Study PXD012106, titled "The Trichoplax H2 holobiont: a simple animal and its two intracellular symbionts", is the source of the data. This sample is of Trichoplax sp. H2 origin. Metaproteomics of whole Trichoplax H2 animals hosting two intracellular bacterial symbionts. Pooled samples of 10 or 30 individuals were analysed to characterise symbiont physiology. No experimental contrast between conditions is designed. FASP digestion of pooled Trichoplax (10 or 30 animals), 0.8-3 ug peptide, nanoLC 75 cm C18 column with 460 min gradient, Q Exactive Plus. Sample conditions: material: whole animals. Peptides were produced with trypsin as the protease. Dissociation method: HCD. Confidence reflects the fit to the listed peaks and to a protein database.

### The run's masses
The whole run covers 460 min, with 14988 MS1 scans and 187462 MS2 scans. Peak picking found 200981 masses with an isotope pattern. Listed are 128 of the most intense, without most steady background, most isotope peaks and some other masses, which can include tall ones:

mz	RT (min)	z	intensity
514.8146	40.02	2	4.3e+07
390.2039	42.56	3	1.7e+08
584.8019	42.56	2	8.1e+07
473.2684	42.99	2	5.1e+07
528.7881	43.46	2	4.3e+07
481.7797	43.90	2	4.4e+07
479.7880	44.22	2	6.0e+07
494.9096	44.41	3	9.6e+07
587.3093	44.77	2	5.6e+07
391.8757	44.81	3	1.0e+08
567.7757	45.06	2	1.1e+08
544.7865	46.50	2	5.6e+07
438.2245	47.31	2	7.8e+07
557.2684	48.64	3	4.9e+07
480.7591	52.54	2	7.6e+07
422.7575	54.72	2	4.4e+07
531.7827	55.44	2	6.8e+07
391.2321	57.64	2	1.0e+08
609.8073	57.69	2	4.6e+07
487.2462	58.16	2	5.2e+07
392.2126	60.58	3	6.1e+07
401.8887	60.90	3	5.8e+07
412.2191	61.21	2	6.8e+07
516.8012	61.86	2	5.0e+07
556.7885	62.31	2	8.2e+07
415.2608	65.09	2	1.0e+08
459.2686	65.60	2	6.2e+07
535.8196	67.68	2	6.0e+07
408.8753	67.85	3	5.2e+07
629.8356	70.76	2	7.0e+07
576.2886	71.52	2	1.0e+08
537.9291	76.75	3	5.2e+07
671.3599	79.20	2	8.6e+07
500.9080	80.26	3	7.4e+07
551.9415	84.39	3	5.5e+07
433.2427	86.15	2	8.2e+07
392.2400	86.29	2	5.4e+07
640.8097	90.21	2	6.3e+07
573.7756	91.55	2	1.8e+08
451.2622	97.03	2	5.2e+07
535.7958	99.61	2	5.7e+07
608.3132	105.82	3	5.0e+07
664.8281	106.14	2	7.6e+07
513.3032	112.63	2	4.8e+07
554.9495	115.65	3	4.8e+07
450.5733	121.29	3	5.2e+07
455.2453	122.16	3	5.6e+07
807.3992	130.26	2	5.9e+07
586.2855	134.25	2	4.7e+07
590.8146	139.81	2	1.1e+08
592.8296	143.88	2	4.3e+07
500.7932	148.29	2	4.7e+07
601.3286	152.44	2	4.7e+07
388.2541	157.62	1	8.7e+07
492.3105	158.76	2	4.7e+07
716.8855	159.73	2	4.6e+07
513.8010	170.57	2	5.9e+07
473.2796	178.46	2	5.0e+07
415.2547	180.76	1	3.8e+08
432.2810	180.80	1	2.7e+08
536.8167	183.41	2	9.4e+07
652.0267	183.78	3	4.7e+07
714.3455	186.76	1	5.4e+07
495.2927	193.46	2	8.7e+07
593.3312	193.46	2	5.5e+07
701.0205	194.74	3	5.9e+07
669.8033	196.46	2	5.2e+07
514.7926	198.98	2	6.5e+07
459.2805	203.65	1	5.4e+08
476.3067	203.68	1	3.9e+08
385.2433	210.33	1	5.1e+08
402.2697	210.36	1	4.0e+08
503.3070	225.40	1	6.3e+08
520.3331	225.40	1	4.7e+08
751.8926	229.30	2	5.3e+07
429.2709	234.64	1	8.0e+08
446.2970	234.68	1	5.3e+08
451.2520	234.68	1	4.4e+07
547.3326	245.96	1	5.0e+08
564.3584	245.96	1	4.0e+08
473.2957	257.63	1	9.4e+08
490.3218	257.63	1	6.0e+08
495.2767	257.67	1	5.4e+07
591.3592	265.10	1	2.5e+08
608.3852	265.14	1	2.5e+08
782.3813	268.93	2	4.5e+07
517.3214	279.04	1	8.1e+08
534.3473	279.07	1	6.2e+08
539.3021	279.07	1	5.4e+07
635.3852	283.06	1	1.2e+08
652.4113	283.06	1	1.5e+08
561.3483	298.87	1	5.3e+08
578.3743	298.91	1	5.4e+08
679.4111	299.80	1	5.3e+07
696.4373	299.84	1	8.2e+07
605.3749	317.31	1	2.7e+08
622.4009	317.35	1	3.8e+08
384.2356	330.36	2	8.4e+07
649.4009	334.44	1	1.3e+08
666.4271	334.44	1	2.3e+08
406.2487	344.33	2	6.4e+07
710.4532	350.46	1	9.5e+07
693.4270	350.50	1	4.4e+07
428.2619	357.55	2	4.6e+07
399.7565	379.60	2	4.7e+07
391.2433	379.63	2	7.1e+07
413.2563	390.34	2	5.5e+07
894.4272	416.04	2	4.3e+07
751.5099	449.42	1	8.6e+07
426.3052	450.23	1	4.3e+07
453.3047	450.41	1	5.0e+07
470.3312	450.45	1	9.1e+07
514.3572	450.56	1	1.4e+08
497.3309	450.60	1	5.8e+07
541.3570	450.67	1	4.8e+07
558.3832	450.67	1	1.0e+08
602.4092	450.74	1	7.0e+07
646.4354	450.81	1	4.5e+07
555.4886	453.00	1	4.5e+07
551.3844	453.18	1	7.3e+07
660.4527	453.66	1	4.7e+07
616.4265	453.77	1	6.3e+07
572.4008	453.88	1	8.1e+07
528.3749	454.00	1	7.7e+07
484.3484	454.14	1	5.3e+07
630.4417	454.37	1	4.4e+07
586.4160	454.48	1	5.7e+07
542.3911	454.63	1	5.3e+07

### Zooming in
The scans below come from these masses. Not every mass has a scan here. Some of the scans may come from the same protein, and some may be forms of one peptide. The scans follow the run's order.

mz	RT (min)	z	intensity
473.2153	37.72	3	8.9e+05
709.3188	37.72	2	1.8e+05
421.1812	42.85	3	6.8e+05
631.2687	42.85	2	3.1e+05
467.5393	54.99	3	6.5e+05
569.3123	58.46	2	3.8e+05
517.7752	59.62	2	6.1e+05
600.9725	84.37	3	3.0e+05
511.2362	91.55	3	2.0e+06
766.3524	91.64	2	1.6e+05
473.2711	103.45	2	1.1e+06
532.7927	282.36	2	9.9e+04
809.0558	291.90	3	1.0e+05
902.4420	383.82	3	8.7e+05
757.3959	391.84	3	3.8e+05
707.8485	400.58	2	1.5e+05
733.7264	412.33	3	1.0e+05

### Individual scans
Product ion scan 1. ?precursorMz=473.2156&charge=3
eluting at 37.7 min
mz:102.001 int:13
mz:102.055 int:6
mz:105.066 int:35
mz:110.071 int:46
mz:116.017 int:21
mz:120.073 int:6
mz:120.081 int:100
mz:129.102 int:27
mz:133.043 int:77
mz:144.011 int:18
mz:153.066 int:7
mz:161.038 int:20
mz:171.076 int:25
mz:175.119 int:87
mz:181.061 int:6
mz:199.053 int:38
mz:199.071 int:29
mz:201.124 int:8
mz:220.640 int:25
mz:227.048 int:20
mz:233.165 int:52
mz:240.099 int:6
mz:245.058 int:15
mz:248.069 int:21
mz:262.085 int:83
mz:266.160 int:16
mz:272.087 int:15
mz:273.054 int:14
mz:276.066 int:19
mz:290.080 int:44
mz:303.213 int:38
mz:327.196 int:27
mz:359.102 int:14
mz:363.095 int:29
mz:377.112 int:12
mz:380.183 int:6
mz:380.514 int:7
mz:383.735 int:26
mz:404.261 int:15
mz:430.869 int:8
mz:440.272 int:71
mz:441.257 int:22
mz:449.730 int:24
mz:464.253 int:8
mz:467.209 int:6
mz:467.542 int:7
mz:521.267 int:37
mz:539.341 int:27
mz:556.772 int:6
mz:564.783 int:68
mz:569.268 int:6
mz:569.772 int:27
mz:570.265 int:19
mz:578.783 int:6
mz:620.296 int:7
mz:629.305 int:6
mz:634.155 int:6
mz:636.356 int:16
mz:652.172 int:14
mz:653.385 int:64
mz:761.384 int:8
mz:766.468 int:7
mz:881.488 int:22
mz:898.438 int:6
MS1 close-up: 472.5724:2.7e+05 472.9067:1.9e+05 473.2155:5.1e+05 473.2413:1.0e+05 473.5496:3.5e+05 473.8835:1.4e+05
Fragment assignments: [(175.12, "y1 +R"), (303.21, "y2 +K"), (440.27, "y3 +H"), (220.64, "y3²⁺"), (539.34, "y4 +V"), (653.39, "y5 +N"), (327.20, "y5²⁺"), (766.47, "y6 +I"), (383.74, "y6²⁺"), (881.49, "y7 +D"), (521.27, "y8²⁺ +C[+57.0215]"), (564.78, "y9²⁺ +S"), (629.31, "y10²⁺ +E"), (290.08, "b2 +C[+57.0215]E"), (377.11, "b3 +S"), (652.17, "b5 +C[+57.0215]D"), (636.36, "y5-NH3"), (620.30, "y10-H2O²⁺"), (359.10, "b3-H2O"), (634.16, "b5-H2O"), (133.04, "a1"), (262.09, "a2"), (467.21, "p-H2O³⁺"), (467.54, "p-NH3³⁺"), (248.07, "internal-SC[+57.0215]"), (266.16, "internal-HK"), (276.07, "internal-C[+57.0215]D"), (363.10, "internal-SC[+57.0215]D"), (102.06, "imm(E)"), (110.07, "imm(H)")]
Interpretation: C[+57.0215]ESC[+57.0215]DINVHKR
Reliability: near certain
Runners-up: n/a
Protein: Protein kinase C (TRIADDRAFT_20496, B3RQ26, Trichoplax adhaerens)

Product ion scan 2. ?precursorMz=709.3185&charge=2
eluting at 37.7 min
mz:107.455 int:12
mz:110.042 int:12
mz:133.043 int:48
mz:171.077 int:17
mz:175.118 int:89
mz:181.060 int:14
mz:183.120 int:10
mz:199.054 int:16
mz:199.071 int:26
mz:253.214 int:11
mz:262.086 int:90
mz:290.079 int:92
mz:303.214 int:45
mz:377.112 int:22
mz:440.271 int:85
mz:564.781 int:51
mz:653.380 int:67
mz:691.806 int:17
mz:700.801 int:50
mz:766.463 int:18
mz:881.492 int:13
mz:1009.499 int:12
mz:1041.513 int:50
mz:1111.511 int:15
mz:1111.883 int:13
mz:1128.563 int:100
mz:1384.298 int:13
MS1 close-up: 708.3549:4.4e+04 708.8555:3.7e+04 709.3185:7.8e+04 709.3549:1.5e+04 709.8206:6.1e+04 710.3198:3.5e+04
Same neutral mass as scan 1, in a different charge state and at about the same time. Shared peaks include that scan's b3, y1, y2, y3, y5, y6, y7 and y9²⁺.
Fragment assignments: [(175.12, "y1 +R"), (303.21, "y2 +K"), (440.27, "y3 +H"), (653.38, "y5 +NV"), (766.46, "y6 +I"), (881.49, "y7 +D"), (1041.51, "y8 +C[+57.0215]"), (1128.56, "y9 +S"), (564.78, "y9²⁺"), (290.08, "b2 +C[+57.0215]E"), (377.11, "b3 +S"), (1111.51, "y9-NH3"), (133.04, "a1"), (262.09, "a2"), (700.80, "p-NH3²⁺")]
Interpretation: C[+57.0215]ESC[+57.0215]DINVHKR
Reliability: near certain
Runners-up: n/a
Protein: Protein kinase C (TRIADDRAFT_20496, B3RQ26, Trichoplax adhaerens)

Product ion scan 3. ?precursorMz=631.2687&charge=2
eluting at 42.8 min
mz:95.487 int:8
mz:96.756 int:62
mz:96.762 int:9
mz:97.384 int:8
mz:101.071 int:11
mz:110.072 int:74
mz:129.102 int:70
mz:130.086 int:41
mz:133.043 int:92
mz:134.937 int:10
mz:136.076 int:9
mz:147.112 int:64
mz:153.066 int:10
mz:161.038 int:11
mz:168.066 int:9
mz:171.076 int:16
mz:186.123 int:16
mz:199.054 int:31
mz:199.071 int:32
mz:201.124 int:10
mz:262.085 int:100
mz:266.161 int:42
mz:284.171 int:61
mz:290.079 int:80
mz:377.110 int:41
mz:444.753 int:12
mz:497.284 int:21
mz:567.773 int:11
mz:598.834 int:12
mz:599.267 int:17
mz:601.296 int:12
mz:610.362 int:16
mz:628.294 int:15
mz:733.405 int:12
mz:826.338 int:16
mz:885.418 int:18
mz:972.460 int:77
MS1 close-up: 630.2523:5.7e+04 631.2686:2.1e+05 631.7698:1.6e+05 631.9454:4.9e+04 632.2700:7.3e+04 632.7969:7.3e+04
Relative to scan 2, the neutral mass is about 156.10 Da lighter. Shared peaks include that scan's b2 and b3. Moved by the same mass: that scan's y2 to 147.11 (y1 here), y3 to 284.17 (y2 here), y5 to 497.28 (y4 here), y6 to 610.36 (y5 here), y8 to 885.42 (y7 here).
Fragment assignments: [(147.11, "y1 +K"), (284.17, "y2 +H"), (497.28, "y4 +NV"), (610.36, "y5 +I"), (885.42, "y7 +C[+57.0215]D"), (972.46, "y8 +S"), (290.08, "b2 +C[+57.0215]E"), (377.11, "b3 +S"), (129.10, "y1-H2O"), (130.09, "y1-NH3"), (266.16, "y2-H2O"), (133.04, "a1"), (262.09, "a2"), (110.07, "imm(H)")]
Interpretation: C[+57.0215]ESC[+57.0215]DINVHK
Reliability: near certain
Runners-up: n/a
Protein: Protein kinase C (TRIADDRAFT_20496, B3RQ26, Trichoplax adhaerens)

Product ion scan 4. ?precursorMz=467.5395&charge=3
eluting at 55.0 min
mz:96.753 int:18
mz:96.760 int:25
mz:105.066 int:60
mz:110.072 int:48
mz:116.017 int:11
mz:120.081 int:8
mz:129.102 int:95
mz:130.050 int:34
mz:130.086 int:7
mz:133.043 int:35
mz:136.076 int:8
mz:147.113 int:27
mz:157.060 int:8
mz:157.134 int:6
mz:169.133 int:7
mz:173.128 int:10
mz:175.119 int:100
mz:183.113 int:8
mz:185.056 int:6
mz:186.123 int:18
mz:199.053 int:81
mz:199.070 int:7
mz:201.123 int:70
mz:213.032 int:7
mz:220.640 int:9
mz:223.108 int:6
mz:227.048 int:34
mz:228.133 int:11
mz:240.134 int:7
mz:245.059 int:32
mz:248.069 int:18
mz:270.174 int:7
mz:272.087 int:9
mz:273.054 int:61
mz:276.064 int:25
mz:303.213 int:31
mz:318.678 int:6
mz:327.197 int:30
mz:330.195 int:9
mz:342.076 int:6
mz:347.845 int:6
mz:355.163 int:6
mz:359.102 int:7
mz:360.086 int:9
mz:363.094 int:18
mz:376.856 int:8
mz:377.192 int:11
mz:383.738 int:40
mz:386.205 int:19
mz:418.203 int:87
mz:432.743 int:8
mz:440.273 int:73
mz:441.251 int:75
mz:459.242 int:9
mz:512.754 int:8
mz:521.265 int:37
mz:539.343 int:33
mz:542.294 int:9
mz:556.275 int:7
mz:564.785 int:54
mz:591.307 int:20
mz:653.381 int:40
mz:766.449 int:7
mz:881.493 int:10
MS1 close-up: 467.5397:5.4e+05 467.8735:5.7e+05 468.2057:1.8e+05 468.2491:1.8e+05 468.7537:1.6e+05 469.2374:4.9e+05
Fragment assignments: no assignments
Interpretation: unassigned

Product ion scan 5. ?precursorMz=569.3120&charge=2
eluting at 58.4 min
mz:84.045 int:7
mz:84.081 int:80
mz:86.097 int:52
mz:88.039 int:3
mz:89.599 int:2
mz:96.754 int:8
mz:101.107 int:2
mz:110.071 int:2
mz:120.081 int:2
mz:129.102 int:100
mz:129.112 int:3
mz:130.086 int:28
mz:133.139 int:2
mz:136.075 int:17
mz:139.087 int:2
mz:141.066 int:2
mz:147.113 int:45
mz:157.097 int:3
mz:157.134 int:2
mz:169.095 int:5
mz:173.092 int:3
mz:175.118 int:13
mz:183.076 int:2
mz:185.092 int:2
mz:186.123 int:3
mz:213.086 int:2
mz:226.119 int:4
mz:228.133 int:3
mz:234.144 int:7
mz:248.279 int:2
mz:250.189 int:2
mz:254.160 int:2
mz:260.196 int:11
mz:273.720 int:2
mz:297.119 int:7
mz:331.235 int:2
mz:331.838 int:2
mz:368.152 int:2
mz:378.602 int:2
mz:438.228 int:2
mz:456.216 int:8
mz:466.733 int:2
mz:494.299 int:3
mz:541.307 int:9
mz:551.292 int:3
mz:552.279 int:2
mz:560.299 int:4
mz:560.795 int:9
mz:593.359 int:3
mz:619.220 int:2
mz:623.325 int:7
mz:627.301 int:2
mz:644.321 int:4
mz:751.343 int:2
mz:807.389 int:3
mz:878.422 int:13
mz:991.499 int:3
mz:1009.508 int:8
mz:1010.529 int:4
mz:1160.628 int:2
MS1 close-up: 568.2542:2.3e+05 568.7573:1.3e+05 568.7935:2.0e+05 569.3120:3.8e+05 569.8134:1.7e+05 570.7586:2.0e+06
Fragment assignments: [(147.11, "y1 +K"), (260.20, "y2 +I"), (331.24, "y3 +A"), (494.30, "y4 +Y"), (593.36, "y5 +V"), (1009.51, "y9"), (186.12, "b2 +KG"), (644.32, "b6"), (807.39, "b7 +Y"), (878.42, "b8 +A"), (991.50, "b9 +I"), (129.10, "y1-H2O"), (130.09, "y1-NH3"), (169.10, "b2-NH3"), (627.30, "b6-NH3"), (101.11, "a1"), (560.30, "p-H2O²⁺"), (560.80, "p-NH3²⁺"), (84.05, "imm(E-H2O)"), (84.08, "imm(K-NH3)"), (86.10, "imm(L/I)"), (136.08, "imm(Y)")]
Interpretation: KGTEEVYAIK
Reliability: near certain
Runners-up: n/a
Protein: Protein kinase C (TRIADDRAFT_20496, B3RQ26, Trichoplax adhaerens)

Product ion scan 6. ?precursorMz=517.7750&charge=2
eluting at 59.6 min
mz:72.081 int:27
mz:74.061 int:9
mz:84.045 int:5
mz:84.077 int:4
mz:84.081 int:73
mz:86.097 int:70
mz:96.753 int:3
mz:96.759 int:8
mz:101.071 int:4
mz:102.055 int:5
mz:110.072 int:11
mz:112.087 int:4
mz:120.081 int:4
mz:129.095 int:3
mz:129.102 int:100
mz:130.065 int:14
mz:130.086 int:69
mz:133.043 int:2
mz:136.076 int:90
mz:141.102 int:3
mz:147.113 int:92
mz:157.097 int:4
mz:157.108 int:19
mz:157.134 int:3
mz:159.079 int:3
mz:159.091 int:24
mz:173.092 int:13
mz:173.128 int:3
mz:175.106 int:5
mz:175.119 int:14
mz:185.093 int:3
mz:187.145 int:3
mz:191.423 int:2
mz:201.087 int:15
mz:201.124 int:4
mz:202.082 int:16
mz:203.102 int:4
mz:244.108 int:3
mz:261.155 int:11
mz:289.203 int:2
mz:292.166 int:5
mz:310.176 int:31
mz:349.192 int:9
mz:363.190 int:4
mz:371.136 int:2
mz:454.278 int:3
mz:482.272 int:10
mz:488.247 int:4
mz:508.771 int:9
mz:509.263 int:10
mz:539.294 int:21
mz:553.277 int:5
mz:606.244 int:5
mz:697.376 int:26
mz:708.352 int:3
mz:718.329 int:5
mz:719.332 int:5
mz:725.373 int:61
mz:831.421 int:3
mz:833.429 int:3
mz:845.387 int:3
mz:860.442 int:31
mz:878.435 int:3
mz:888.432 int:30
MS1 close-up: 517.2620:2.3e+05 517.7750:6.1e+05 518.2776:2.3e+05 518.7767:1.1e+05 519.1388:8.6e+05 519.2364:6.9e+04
Fragment assignments: [(147.11, "y1 +K"), (310.18, "y2 +Y"), (553.28, "y4 +GW"), (878.44, "y7 +PVE"), (482.27, "b4"), (539.29, "b5 +G"), (725.37, "b6 +W"), (363.19, "b6²⁺"), (888.43, "b7 +Y"), (129.10, "y1-H2O"), (130.09, "y1-NH3"), (292.17, "y2-H2O"), (708.35, "b6-NH3"), (454.28, "a4"), (697.38, "a6"), (860.44, "a7"), (508.77, "p-H2O²⁺"), (509.26, "p-NH3²⁺"), (244.11, "internal-GW"), (72.08, "imm(V)"), (84.05, "imm(E-H2O)"), (84.08, "imm(K-NH3)"), (102.06, "imm(E)"), (112.09, "imm(R-NH3)"), (136.08, "imm(Y)"), (159.09, "imm(W)")]
Interpretation: RPVEGWYK
Reliability: near certain
Runners-up: n/a
Protein: Protein kinase C (TRIADDRAFT_20496, B3RQ26, Trichoplax adhaerens)

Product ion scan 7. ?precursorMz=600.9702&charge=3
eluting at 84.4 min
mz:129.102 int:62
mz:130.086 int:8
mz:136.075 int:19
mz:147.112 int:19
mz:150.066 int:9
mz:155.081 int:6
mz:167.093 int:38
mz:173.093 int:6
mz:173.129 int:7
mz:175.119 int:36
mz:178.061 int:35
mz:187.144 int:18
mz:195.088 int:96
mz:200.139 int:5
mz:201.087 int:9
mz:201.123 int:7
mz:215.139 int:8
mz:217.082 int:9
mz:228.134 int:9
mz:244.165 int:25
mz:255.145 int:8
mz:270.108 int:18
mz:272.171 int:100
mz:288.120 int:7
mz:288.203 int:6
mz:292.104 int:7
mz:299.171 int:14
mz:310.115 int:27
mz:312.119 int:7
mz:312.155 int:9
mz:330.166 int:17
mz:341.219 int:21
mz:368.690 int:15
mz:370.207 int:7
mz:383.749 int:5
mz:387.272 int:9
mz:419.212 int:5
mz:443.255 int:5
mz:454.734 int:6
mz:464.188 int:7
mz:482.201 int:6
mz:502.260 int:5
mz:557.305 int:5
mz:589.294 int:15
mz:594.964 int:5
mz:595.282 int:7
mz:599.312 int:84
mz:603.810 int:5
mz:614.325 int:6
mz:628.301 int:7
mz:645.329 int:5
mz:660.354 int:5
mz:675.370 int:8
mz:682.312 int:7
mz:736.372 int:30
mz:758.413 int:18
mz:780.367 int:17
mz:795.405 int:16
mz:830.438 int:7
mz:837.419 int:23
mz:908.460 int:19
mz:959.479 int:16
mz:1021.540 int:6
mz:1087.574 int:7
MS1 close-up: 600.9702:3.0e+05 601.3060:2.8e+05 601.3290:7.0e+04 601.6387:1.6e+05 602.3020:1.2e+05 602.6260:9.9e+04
Fragment assignments: [(175.12, "y1 +R"), (272.17, "y2 +P"), (502.26, "y4 +TE"), (599.31, "y5 +P"), (736.37, "y6 +H"), (368.69, "y6²⁺"), (837.42, "y7 +T"), (419.21, "y7²⁺"), (908.46, "y8 +A"), (454.73, "y8²⁺"), (1021.54, "y9 +L"), (603.81, "y11²⁺ +NA"), (660.35, "y12²⁺ +I"), (195.09, "b2 +GH"), (310.12, "b3 +D"), (482.20, "b5 +TA"), (595.28, "b6 +I"), (780.37, "b8 +NA"), (255.15, "y2-NH3"), (795.41, "y15-NH3²⁺"), (292.10, "b3-H2O"), (464.19, "b5-H2O"), (167.09, "a2"), (594.96, "p-H2O³⁺"), (155.08, "internal-TA-H2O"), (173.09, "internal-TA"), (200.14, "internal-IN-CO"), (217.08, "internal-DT"), (228.13, "internal-IN"), (270.11, "internal-DTA-H2O"), (288.12, "internal-DTA"), (299.17, "internal-AIN"), (370.21, "internal-AINA")]
Interpretation: GHDTAINALATHPTEPR
Reliability: near certain
Runners-up: n/a
Protein: Cilia- and flagella-associated protein 251 (TRIADDRAFT_57268, B3RYZ2, Trichoplax adhaerens)

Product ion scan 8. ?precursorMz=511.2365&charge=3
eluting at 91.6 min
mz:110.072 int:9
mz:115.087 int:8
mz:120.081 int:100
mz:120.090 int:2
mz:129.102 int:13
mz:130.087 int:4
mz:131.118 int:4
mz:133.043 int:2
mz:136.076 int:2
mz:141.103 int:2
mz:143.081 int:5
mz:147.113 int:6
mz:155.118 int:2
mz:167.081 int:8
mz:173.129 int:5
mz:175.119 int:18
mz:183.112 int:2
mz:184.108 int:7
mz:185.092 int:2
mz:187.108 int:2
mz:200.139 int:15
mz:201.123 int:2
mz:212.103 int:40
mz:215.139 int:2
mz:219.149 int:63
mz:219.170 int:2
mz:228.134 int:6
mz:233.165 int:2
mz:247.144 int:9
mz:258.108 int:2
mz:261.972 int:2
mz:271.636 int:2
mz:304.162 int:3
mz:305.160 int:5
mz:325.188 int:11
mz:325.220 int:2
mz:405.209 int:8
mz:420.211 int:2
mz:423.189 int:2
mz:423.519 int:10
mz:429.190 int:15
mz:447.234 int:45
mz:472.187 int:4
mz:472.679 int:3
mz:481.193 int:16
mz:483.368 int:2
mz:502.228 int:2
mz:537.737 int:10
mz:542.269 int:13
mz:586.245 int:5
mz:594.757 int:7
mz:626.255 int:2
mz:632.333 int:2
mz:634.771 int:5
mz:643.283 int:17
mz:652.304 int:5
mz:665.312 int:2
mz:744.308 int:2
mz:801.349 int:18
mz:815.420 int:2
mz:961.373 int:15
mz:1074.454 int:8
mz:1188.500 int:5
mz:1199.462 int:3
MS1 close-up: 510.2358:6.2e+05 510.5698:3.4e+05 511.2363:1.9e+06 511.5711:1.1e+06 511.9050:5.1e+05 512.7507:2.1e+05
Fragment assignments: [(175.12, "y1 +R"), (304.16, "y2 +E"), (405.21, "y3 +T"), (542.27, "y4 +H"), (271.64, "y4²⁺"), (801.35, "y7 +GSD"), (961.37, "y8 +C[+57.0215]"), (481.19, "y8²⁺"), (1074.45, "y9 +L"), (537.74, "y9²⁺"), (1188.50, "y10 +N"), (594.76, "y10²⁺"), (643.28, "y11²⁺ +P"), (429.19, "y11³⁺"), (247.14, "b2 +FV"), (472.19, "y8-H2O²⁺"), (472.68, "y8-NH3²⁺"), (586.25, "y10-NH3²⁺"), (634.77, "y11-NH3²⁺"), (219.15, "a2"), (184.11, "internal-PN-CO"), (200.14, "internal-NL-CO"), (212.10, "internal-PN"), (228.13, "internal-NL"), (325.19, "internal-PNL"), (110.07, "imm(H)"), (120.08, "imm(F)"), (133.04, "imm(C(cam))")]
Interpretation: FVPNLC[+57.0215]GSDHTER
Reliability: near certain
Runners-up: n/a
Protein: Protein kinase C (TRIADDRAFT_20496, B3RQ26, Trichoplax adhaerens)

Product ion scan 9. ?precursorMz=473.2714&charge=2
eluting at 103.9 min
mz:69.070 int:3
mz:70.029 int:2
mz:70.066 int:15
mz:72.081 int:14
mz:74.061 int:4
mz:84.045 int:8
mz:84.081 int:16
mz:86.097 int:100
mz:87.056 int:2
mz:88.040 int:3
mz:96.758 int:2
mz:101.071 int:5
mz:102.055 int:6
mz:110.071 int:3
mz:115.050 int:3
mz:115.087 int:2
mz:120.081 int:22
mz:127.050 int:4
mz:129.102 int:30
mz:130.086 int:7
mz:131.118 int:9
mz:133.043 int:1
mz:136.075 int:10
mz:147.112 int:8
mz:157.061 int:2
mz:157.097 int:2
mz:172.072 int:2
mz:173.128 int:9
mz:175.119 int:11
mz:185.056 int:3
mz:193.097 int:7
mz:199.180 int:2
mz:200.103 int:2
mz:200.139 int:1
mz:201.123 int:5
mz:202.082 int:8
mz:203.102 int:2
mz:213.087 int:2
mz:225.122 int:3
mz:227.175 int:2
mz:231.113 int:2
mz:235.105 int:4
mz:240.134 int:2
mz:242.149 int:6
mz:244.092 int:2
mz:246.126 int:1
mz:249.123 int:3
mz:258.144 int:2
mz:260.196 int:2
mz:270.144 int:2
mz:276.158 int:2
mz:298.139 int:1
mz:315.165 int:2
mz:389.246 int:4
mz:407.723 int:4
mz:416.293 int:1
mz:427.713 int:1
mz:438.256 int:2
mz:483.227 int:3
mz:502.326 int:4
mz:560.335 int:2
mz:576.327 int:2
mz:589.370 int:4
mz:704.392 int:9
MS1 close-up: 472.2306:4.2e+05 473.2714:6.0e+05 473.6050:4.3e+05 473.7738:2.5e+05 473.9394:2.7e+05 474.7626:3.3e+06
Fragment assignments: [(175.12, "y1 +R"), (389.25, "y3 +LT"), (502.33, "y4 +L"), (589.37, "y5 +S"), (704.39, "y6 +D"), (242.15, "b2 +IQ"), (407.72, "y7-H2O²⁺"), (225.12, "b2-NH3"), (74.06, "imm(T)"), (84.05, "imm(Q-NH3)"), (86.10, "imm(L/I)"), (88.04, "imm(D)"), (101.07, "imm(Q)")]
Interpretation: IQDSLLTR
Reliability: near certain
Runners-up: n/a
Protein: Golgi phosphoprotein 3 (TRIADDRAFT_23040, B3RSG5, Trichoplax adhaerens)

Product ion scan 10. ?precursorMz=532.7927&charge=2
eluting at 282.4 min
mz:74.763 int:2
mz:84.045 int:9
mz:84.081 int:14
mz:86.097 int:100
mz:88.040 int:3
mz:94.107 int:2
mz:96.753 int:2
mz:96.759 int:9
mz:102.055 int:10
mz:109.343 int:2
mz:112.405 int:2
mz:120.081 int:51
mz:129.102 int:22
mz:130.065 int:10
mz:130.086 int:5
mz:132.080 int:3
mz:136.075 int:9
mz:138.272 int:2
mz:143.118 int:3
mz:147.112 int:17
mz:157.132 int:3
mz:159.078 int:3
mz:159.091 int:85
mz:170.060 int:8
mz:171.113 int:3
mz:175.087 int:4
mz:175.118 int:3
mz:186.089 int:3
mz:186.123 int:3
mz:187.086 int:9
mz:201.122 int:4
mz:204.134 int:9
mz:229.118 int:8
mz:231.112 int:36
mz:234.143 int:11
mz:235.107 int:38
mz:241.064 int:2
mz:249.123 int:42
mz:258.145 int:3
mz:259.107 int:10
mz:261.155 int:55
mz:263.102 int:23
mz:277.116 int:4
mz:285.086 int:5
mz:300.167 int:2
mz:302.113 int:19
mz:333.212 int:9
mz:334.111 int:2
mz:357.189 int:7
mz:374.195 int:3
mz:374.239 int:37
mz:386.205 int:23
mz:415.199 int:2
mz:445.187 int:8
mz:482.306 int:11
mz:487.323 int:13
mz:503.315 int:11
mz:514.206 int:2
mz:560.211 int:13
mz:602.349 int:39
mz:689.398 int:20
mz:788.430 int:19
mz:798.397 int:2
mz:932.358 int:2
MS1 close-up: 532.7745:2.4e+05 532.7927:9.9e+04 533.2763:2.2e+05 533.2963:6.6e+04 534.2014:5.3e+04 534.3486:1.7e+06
Fragment assignments: [(147.11, "y1 +K"), (234.14, "y2 +S"), (333.21, "y3 +V"), (503.32, "y5 +GI"), (689.40, "y6 +W"), (263.10, "b2 +DF"), (129.10, "y1-H2O"), (130.09, "y1-NH3"), (88.04, "a1"), (235.11, "a2"), (143.12, "internal-GI-CO"), (171.11, "internal-GI"), (300.17, "internal-IW"), (357.19, "internal-IWG"), (84.08, "imm(K-NH3)"), (86.10, "imm(L/I)"), (120.08, "imm(F)"), (159.09, "imm(W)")]
Interpretation: DFIWGIVSK
Reliability: near certain
Runners-up: n/a
Protein: Protein kinase C (TRIADDRAFT_20496, B3RQ26, Trichoplax adhaerens)
Looks chimeric with: EFWDILGGK (2+), giving y2 204.13, y3 261.16, b2 277.12, y4 374.24, y5 487.32, y6 602.35, y7 788.43

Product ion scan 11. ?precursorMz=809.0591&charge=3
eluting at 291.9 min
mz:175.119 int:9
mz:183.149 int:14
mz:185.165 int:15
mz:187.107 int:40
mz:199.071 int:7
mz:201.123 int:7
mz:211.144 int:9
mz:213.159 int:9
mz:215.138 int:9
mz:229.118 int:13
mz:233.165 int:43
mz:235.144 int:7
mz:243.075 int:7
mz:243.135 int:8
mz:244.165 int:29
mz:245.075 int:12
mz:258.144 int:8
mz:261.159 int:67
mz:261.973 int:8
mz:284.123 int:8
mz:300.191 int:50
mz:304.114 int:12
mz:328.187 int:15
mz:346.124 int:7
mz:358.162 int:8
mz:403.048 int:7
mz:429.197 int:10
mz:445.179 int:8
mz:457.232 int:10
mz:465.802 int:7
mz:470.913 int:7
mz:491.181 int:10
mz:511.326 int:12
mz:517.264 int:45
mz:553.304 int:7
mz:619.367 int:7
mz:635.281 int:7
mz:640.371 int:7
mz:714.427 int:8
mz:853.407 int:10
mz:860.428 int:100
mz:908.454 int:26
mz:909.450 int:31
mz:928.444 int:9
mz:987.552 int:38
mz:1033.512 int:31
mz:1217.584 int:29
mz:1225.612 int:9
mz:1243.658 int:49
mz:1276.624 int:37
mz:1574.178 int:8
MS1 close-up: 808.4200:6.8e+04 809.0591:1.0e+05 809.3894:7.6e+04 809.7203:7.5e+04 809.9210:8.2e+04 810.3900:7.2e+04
Fragment assignments: no assignments
Interpretation: unknown

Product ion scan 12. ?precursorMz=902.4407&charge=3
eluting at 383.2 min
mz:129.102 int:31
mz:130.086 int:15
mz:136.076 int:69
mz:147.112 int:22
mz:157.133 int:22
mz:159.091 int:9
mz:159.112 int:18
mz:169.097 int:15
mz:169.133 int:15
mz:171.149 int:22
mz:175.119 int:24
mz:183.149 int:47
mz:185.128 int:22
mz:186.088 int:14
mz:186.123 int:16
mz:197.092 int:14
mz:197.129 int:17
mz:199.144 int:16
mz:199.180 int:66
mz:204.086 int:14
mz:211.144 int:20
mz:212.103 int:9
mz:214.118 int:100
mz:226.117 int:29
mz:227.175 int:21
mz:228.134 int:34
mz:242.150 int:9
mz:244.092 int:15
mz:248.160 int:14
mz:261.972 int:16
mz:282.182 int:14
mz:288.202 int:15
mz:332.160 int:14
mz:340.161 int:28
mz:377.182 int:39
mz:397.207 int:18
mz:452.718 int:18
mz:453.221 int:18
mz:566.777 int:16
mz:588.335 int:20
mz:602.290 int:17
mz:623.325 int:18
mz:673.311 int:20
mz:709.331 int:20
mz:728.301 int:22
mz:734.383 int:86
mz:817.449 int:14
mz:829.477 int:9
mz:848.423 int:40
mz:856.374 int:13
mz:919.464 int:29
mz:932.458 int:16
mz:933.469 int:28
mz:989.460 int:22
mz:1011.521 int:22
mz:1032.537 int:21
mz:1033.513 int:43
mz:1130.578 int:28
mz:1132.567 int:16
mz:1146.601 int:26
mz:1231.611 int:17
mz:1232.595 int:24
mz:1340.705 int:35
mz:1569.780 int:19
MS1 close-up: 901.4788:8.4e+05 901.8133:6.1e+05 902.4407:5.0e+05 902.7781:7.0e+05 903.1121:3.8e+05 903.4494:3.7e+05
Fragment assignments: [(147.11, "y1 +K"), (248.16, "y2 +T"), (734.38, "y6"), (848.42, "y7 +N"), (919.46, "y8 +A"), (1033.51, "y9 +N"), (1146.60, "y10 +L"), (214.12, "b2 +VN"), (377.18, "b3 +Y"), (602.29, "b5 +PQ"), (129.10, "y1-H2O"), (130.09, "y1-NH3"), (197.09, "b2-NH3"), (186.12, "a2"), (340.16, "internal-PNQ"), (728.30, "internal-PQSNWD"), (136.08, "imm(Y)"), (159.09, "imm(W)")]
Interpretation: VNYPQSNWDQLAAALNANPNQFTK with an M+1 precursor
Reliability: very likely
Runners-up: n/a
Protein: Aminopeptidase (TRIADDRAFT_63531, B3RHX6, Trichoplax adhaerens)

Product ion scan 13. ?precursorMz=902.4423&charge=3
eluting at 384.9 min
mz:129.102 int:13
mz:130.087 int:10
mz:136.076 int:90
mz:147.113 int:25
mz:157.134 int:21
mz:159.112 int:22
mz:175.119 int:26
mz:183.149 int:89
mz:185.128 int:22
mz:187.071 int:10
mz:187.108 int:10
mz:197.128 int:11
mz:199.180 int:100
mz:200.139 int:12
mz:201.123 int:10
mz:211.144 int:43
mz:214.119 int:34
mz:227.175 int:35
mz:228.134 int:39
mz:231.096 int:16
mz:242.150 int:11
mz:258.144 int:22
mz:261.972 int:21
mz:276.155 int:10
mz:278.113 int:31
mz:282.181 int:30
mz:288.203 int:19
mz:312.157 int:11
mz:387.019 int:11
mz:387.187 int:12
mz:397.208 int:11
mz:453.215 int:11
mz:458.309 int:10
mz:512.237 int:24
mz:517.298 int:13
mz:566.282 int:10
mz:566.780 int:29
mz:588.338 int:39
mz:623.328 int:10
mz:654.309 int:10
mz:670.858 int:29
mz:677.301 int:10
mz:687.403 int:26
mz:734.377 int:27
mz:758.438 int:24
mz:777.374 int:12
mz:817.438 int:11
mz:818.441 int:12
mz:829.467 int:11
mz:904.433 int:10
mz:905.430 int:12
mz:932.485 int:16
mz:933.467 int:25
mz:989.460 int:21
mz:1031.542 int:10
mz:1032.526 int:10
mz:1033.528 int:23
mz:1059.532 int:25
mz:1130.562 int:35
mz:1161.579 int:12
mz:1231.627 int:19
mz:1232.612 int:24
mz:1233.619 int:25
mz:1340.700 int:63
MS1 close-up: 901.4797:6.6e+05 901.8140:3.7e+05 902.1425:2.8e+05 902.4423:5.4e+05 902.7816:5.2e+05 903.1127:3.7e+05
Fragment assignments: [(147.11, "y1 +K"), (276.16, "y2 +E"), (517.30, "y4 +LQ"), (588.34, "y5 +A"), (687.40, "y6 +V"), (758.44, "y7 +A"), (829.47, "y8 +A"), (1059.53, "y10 +DD"), (1130.56, "y11 +A"), (1340.70, "y13 +PI"), (670.86, "y13²⁺"), (932.49, "y17²⁺"), (227.18, "b2 +LL"), (989.46, "b9"), (129.10, "y1-H2O"), (130.09, "y1-NH3"), (258.14, "y2-H2O"), (387.19, "y3-NH3"), (199.18, "a2"), (157.13, "internal-IA-CO"), (183.15, "internal-PI-CO"), (185.13, "internal-IA"), (187.07, "internal-GE"), (197.13, "internal-VP"), (211.14, "internal-PI"), (214.12, "internal-NV"), (242.15, "internal-LQ"), (278.11, "internal-YN"), (282.18, "internal-PIA"), (397.21, "internal-PIAD"), (512.24, "internal-PIADD"), (136.08, "imm(Y)")]
Interpretation: LLDQGEGEFYNVPIADDAAVALQEK
Reliability: very likely
Runners-up: n/a
Protein: Protein kinase C (TRIADDRAFT_20496, B3RQ26, Trichoplax adhaerens)

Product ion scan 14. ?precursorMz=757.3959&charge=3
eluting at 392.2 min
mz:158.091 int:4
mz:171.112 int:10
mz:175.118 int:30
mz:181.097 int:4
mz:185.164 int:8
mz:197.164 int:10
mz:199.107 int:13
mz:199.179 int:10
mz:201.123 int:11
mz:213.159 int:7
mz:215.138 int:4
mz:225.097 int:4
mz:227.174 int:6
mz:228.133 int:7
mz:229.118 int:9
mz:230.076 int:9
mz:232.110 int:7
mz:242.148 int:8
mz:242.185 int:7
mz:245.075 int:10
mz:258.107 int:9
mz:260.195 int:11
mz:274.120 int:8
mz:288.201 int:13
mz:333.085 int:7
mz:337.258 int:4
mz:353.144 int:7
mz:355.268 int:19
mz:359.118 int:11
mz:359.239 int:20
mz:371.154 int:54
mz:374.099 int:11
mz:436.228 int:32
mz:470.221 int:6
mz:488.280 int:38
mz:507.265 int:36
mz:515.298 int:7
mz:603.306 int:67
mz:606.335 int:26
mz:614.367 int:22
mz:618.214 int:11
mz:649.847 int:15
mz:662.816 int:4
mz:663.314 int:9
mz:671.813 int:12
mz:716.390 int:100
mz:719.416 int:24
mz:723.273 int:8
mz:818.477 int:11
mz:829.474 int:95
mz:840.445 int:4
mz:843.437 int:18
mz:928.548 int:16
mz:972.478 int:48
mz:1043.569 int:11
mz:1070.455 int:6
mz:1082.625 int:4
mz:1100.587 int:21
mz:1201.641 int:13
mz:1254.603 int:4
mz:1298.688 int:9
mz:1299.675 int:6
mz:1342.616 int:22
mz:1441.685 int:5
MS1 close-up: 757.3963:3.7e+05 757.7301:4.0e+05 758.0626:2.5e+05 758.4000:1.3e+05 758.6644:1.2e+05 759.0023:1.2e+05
Fragment assignments: [(175.12, "y1 +R"), (288.20, "y2 +L"), (359.24, "y3 +A"), (488.28, "y4 +E"), (603.31, "y5 +D"), (716.39, "y6 +L"), (829.47, "y7 +L"), (928.55, "y8 +V"), (1043.57, "y9 +D"), (1100.59, "y10 +G"), (1201.64, "y11 +T"), (1298.69, "y12 +P"), (649.85, "y12²⁺"), (242.19, "b2 +KI"), (355.27, "b3 +I"), (515.30, "b4 +C[+57.0215]"), (614.37, "b5 +V"), (843.44, "b7 +ND"), (972.48, "b8 +E"), (1342.62, "b12"), (671.81, "b12²⁺"), (1441.69, "b13 +V"), (158.09, "y1-NH3"), (337.26, "b3-H2O"), (662.82, "b12-H2O²⁺"), (171.11, "internal-PT-CO"), (181.10, "internal-PT-H2O"), (185.16, "internal-VL-CO"), (199.11, "internal-PT"), (199.18, "internal-II-CO"), (201.12, "internal-LD-CO"), (213.16, "internal-VL"), (227.17, "internal-II"), (229.12, "internal-LD"), (230.08, "internal-ND"), (245.08, "internal-DE"), (274.12, "internal-IC[+57.0215]"), (359.12, "internal-NDE"), (371.15, "internal-PTGD"), (470.22, "internal-PTGDV")]
Interpretation: KIIC[+57.0215]VNDEPTGDVLLDEALR
Reliability: near certain
Runners-up: n/a
Protein: Golgi phosphoprotein 3 (TRIADDRAFT_23040, B3RSG5, Trichoplax adhaerens)

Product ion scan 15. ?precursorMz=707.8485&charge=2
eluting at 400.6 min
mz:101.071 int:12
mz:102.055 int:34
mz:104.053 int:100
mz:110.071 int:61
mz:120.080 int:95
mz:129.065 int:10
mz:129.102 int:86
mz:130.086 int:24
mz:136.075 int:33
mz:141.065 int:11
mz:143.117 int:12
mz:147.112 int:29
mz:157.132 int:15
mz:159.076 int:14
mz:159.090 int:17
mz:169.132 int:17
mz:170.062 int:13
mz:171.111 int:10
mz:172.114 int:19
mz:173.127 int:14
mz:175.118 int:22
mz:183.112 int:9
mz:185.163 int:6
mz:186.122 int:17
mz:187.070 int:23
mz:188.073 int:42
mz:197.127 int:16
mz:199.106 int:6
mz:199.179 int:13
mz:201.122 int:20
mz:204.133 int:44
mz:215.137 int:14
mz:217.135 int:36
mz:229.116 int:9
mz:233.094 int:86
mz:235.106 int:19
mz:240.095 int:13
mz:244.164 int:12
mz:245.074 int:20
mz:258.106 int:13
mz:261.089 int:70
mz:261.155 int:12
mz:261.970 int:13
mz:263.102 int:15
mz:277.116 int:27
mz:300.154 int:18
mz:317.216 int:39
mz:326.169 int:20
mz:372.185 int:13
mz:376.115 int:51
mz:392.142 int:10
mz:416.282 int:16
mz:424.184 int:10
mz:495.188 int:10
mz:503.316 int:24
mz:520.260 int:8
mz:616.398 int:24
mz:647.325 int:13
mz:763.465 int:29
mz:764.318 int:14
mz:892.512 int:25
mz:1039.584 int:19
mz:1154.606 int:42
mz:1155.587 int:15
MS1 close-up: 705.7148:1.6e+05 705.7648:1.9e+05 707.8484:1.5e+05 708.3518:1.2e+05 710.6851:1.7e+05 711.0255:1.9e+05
Fragment assignments: [(147.11, "y1 +K"), (204.13, "y2 +G"), (317.22, "y3 +L"), (416.28, "y4 +V"), (503.32, "y5 +S"), (616.40, "y6 +L"), (763.47, "y7 +F"), (892.51, "y8 +E"), (1039.58, "y9 +F"), (1154.61, "y10 +D"), (261.09, "b2 +ME"), (376.12, "b3 +D"), (129.10, "y1-H2O"), (130.09, "y1-NH3"), (186.12, "y2-H2O"), (233.09, "a2"), (143.12, "internal-LG-CO"), (171.11, "internal-LG"), (173.13, "internal-LS-CO"), (183.11, "internal-LS-H2O"), (201.12, "internal-LS"), (235.11, "internal-DF-CO"), (245.07, "internal-ED"), (263.10, "internal-DF"), (277.12, "internal-FE"), (392.14, "internal-EDF"), (424.18, "internal-FEF"), (102.06, "imm(E)"), (104.05, "imm(M)"), (120.08, "imm(F)")]
Interpretation: MEDFEFLSVLGK
Reliability: near certain
Runners-up: n/a
Protein: Protein kinase C (TRIADDRAFT_20496, B3RQ26, Trichoplax adhaerens)

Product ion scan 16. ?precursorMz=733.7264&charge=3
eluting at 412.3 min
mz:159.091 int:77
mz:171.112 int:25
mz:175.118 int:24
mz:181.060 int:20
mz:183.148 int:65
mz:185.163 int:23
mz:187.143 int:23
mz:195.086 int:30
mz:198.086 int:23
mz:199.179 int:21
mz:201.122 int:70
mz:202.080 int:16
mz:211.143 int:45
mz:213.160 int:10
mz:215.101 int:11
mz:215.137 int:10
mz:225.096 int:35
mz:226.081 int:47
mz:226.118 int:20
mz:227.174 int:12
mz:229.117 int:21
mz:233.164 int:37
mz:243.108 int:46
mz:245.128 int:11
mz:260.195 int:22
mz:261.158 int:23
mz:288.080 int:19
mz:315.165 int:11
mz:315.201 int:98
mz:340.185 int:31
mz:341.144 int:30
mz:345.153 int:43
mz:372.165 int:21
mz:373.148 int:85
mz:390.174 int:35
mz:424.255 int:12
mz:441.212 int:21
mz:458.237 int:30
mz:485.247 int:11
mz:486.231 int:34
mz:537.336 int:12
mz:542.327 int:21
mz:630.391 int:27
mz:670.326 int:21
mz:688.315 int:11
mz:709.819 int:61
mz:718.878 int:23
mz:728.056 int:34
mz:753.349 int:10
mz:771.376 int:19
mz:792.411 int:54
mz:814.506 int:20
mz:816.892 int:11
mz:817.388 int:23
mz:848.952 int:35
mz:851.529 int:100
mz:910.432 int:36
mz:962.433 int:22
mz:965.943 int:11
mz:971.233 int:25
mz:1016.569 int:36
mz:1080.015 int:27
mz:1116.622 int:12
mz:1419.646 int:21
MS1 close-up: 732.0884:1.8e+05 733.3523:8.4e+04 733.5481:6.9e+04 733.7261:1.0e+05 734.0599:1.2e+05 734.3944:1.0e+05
Fragment assignments: [(315.20, "y3 +PAK"), (542.33, "y5 +NL"), (851.53, "y8 +PLV"), (718.88, "y13²⁺"), (792.41, "y14²⁺ +F"), (848.95, "y15²⁺ +L"), (243.11, "b2 +QN"), (390.17, "b3 +F"), (201.12, "y2-NH3"), (225.10, "b2-H2O"), (226.08, "b2-NH3"), (372.17, "b3-H2O"), (373.15, "b3-NH3"), (485.25, "b4-H2O"), (486.23, "b4-NH3"), (771.38, "b13-NH3²⁺"), (183.15, "internal-PL-CO"), (185.16, "internal-LV-CO"), (199.18, "internal-LL-CO"), (211.14, "internal-PL"), (213.16, "internal-LV"), (227.17, "internal-LL"), (233.16, "internal-FL-CO"), (261.16, "internal-FL"), (424.26, "internal-PLVN"), (537.34, "internal-PLVNL")]
Interpretation: QNFLLFDMTTHPLVNLPAK
Reliability: very likely
Runners-up: n/a
Protein: Golgi phosphoprotein 3 (TRIADDRAFT_23040, B3RSG5, Trichoplax adhaerens)

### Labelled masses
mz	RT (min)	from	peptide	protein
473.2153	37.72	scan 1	C[+57.0215]ESC[+57.0215]DINVHKR	Protein kinase C (B3RQ26)
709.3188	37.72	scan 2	C[+57.0215]ESC[+57.0215]DINVHKR	Protein kinase C (B3RQ26)
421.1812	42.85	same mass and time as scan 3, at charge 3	C[+57.0215]ESC[+57.0215]DINVHK	Protein kinase C (B3RQ26)
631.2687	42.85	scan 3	C[+57.0215]ESC[+57.0215]DINVHK	Protein kinase C (B3RQ26)
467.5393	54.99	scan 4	not assigned	-
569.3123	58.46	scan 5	KGTEEVYAIK	Protein kinase C (B3RQ26)
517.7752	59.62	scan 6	RPVEGWYK	Protein kinase C (B3RQ26)
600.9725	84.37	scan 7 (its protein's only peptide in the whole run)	GHDTAINALATHPTEPR	Cilia- and flagella-associated protein 251 (B3RYZ2) (rests on one peptide)
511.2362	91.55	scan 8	FVPNLC[+57.0215]GSDHTER	Protein kinase C (B3RQ26)
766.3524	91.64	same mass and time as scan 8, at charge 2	FVPNLC[+57.0215]GSDHTER	Protein kinase C (B3RQ26)
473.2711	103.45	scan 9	IQDSLLTR	Golgi phosphoprotein 3 (B3RSG5)
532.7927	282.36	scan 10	DFIWGIVSK	Protein kinase C (B3RQ26)
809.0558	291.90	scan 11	not assigned	-
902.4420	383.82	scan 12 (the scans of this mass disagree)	VNYPQSNWDQLAAALNANPNQFTK with an M+1 precursor	Aminopeptidase (B3RHX6)
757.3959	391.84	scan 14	KIIC[+57.0215]VNDEPTGDVLLDEALR	Golgi phosphoprotein 3 (B3RSG5)
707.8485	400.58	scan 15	MEDFEFLSVLGK	Protein kinase C (B3RQ26)
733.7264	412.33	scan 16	QNFLLFDMTTHPLVNLPAK	Golgi phosphoprotein 3 (B3RSG5)

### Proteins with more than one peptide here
- Scans 1, 2, 3, 5, 6, 8, 10, 13 and 15: 8 peptides of Protein kinase C (TRIADDRAFT_20496, B3RQ26, Trichoplax adhaerens). These scans cover residues 48-56, 124-134, 138-150, 266-298, 325-336 and 348-357 of its 657 residues.
- Scans 9, 14 and 16: 3 peptides of Golgi phosphoprotein 3 (TRIADDRAFT_23040, B3RSG5, Trichoplax adhaerens). These scans cover residues 108-127, 181-199 and 206-213 of its 287 residues.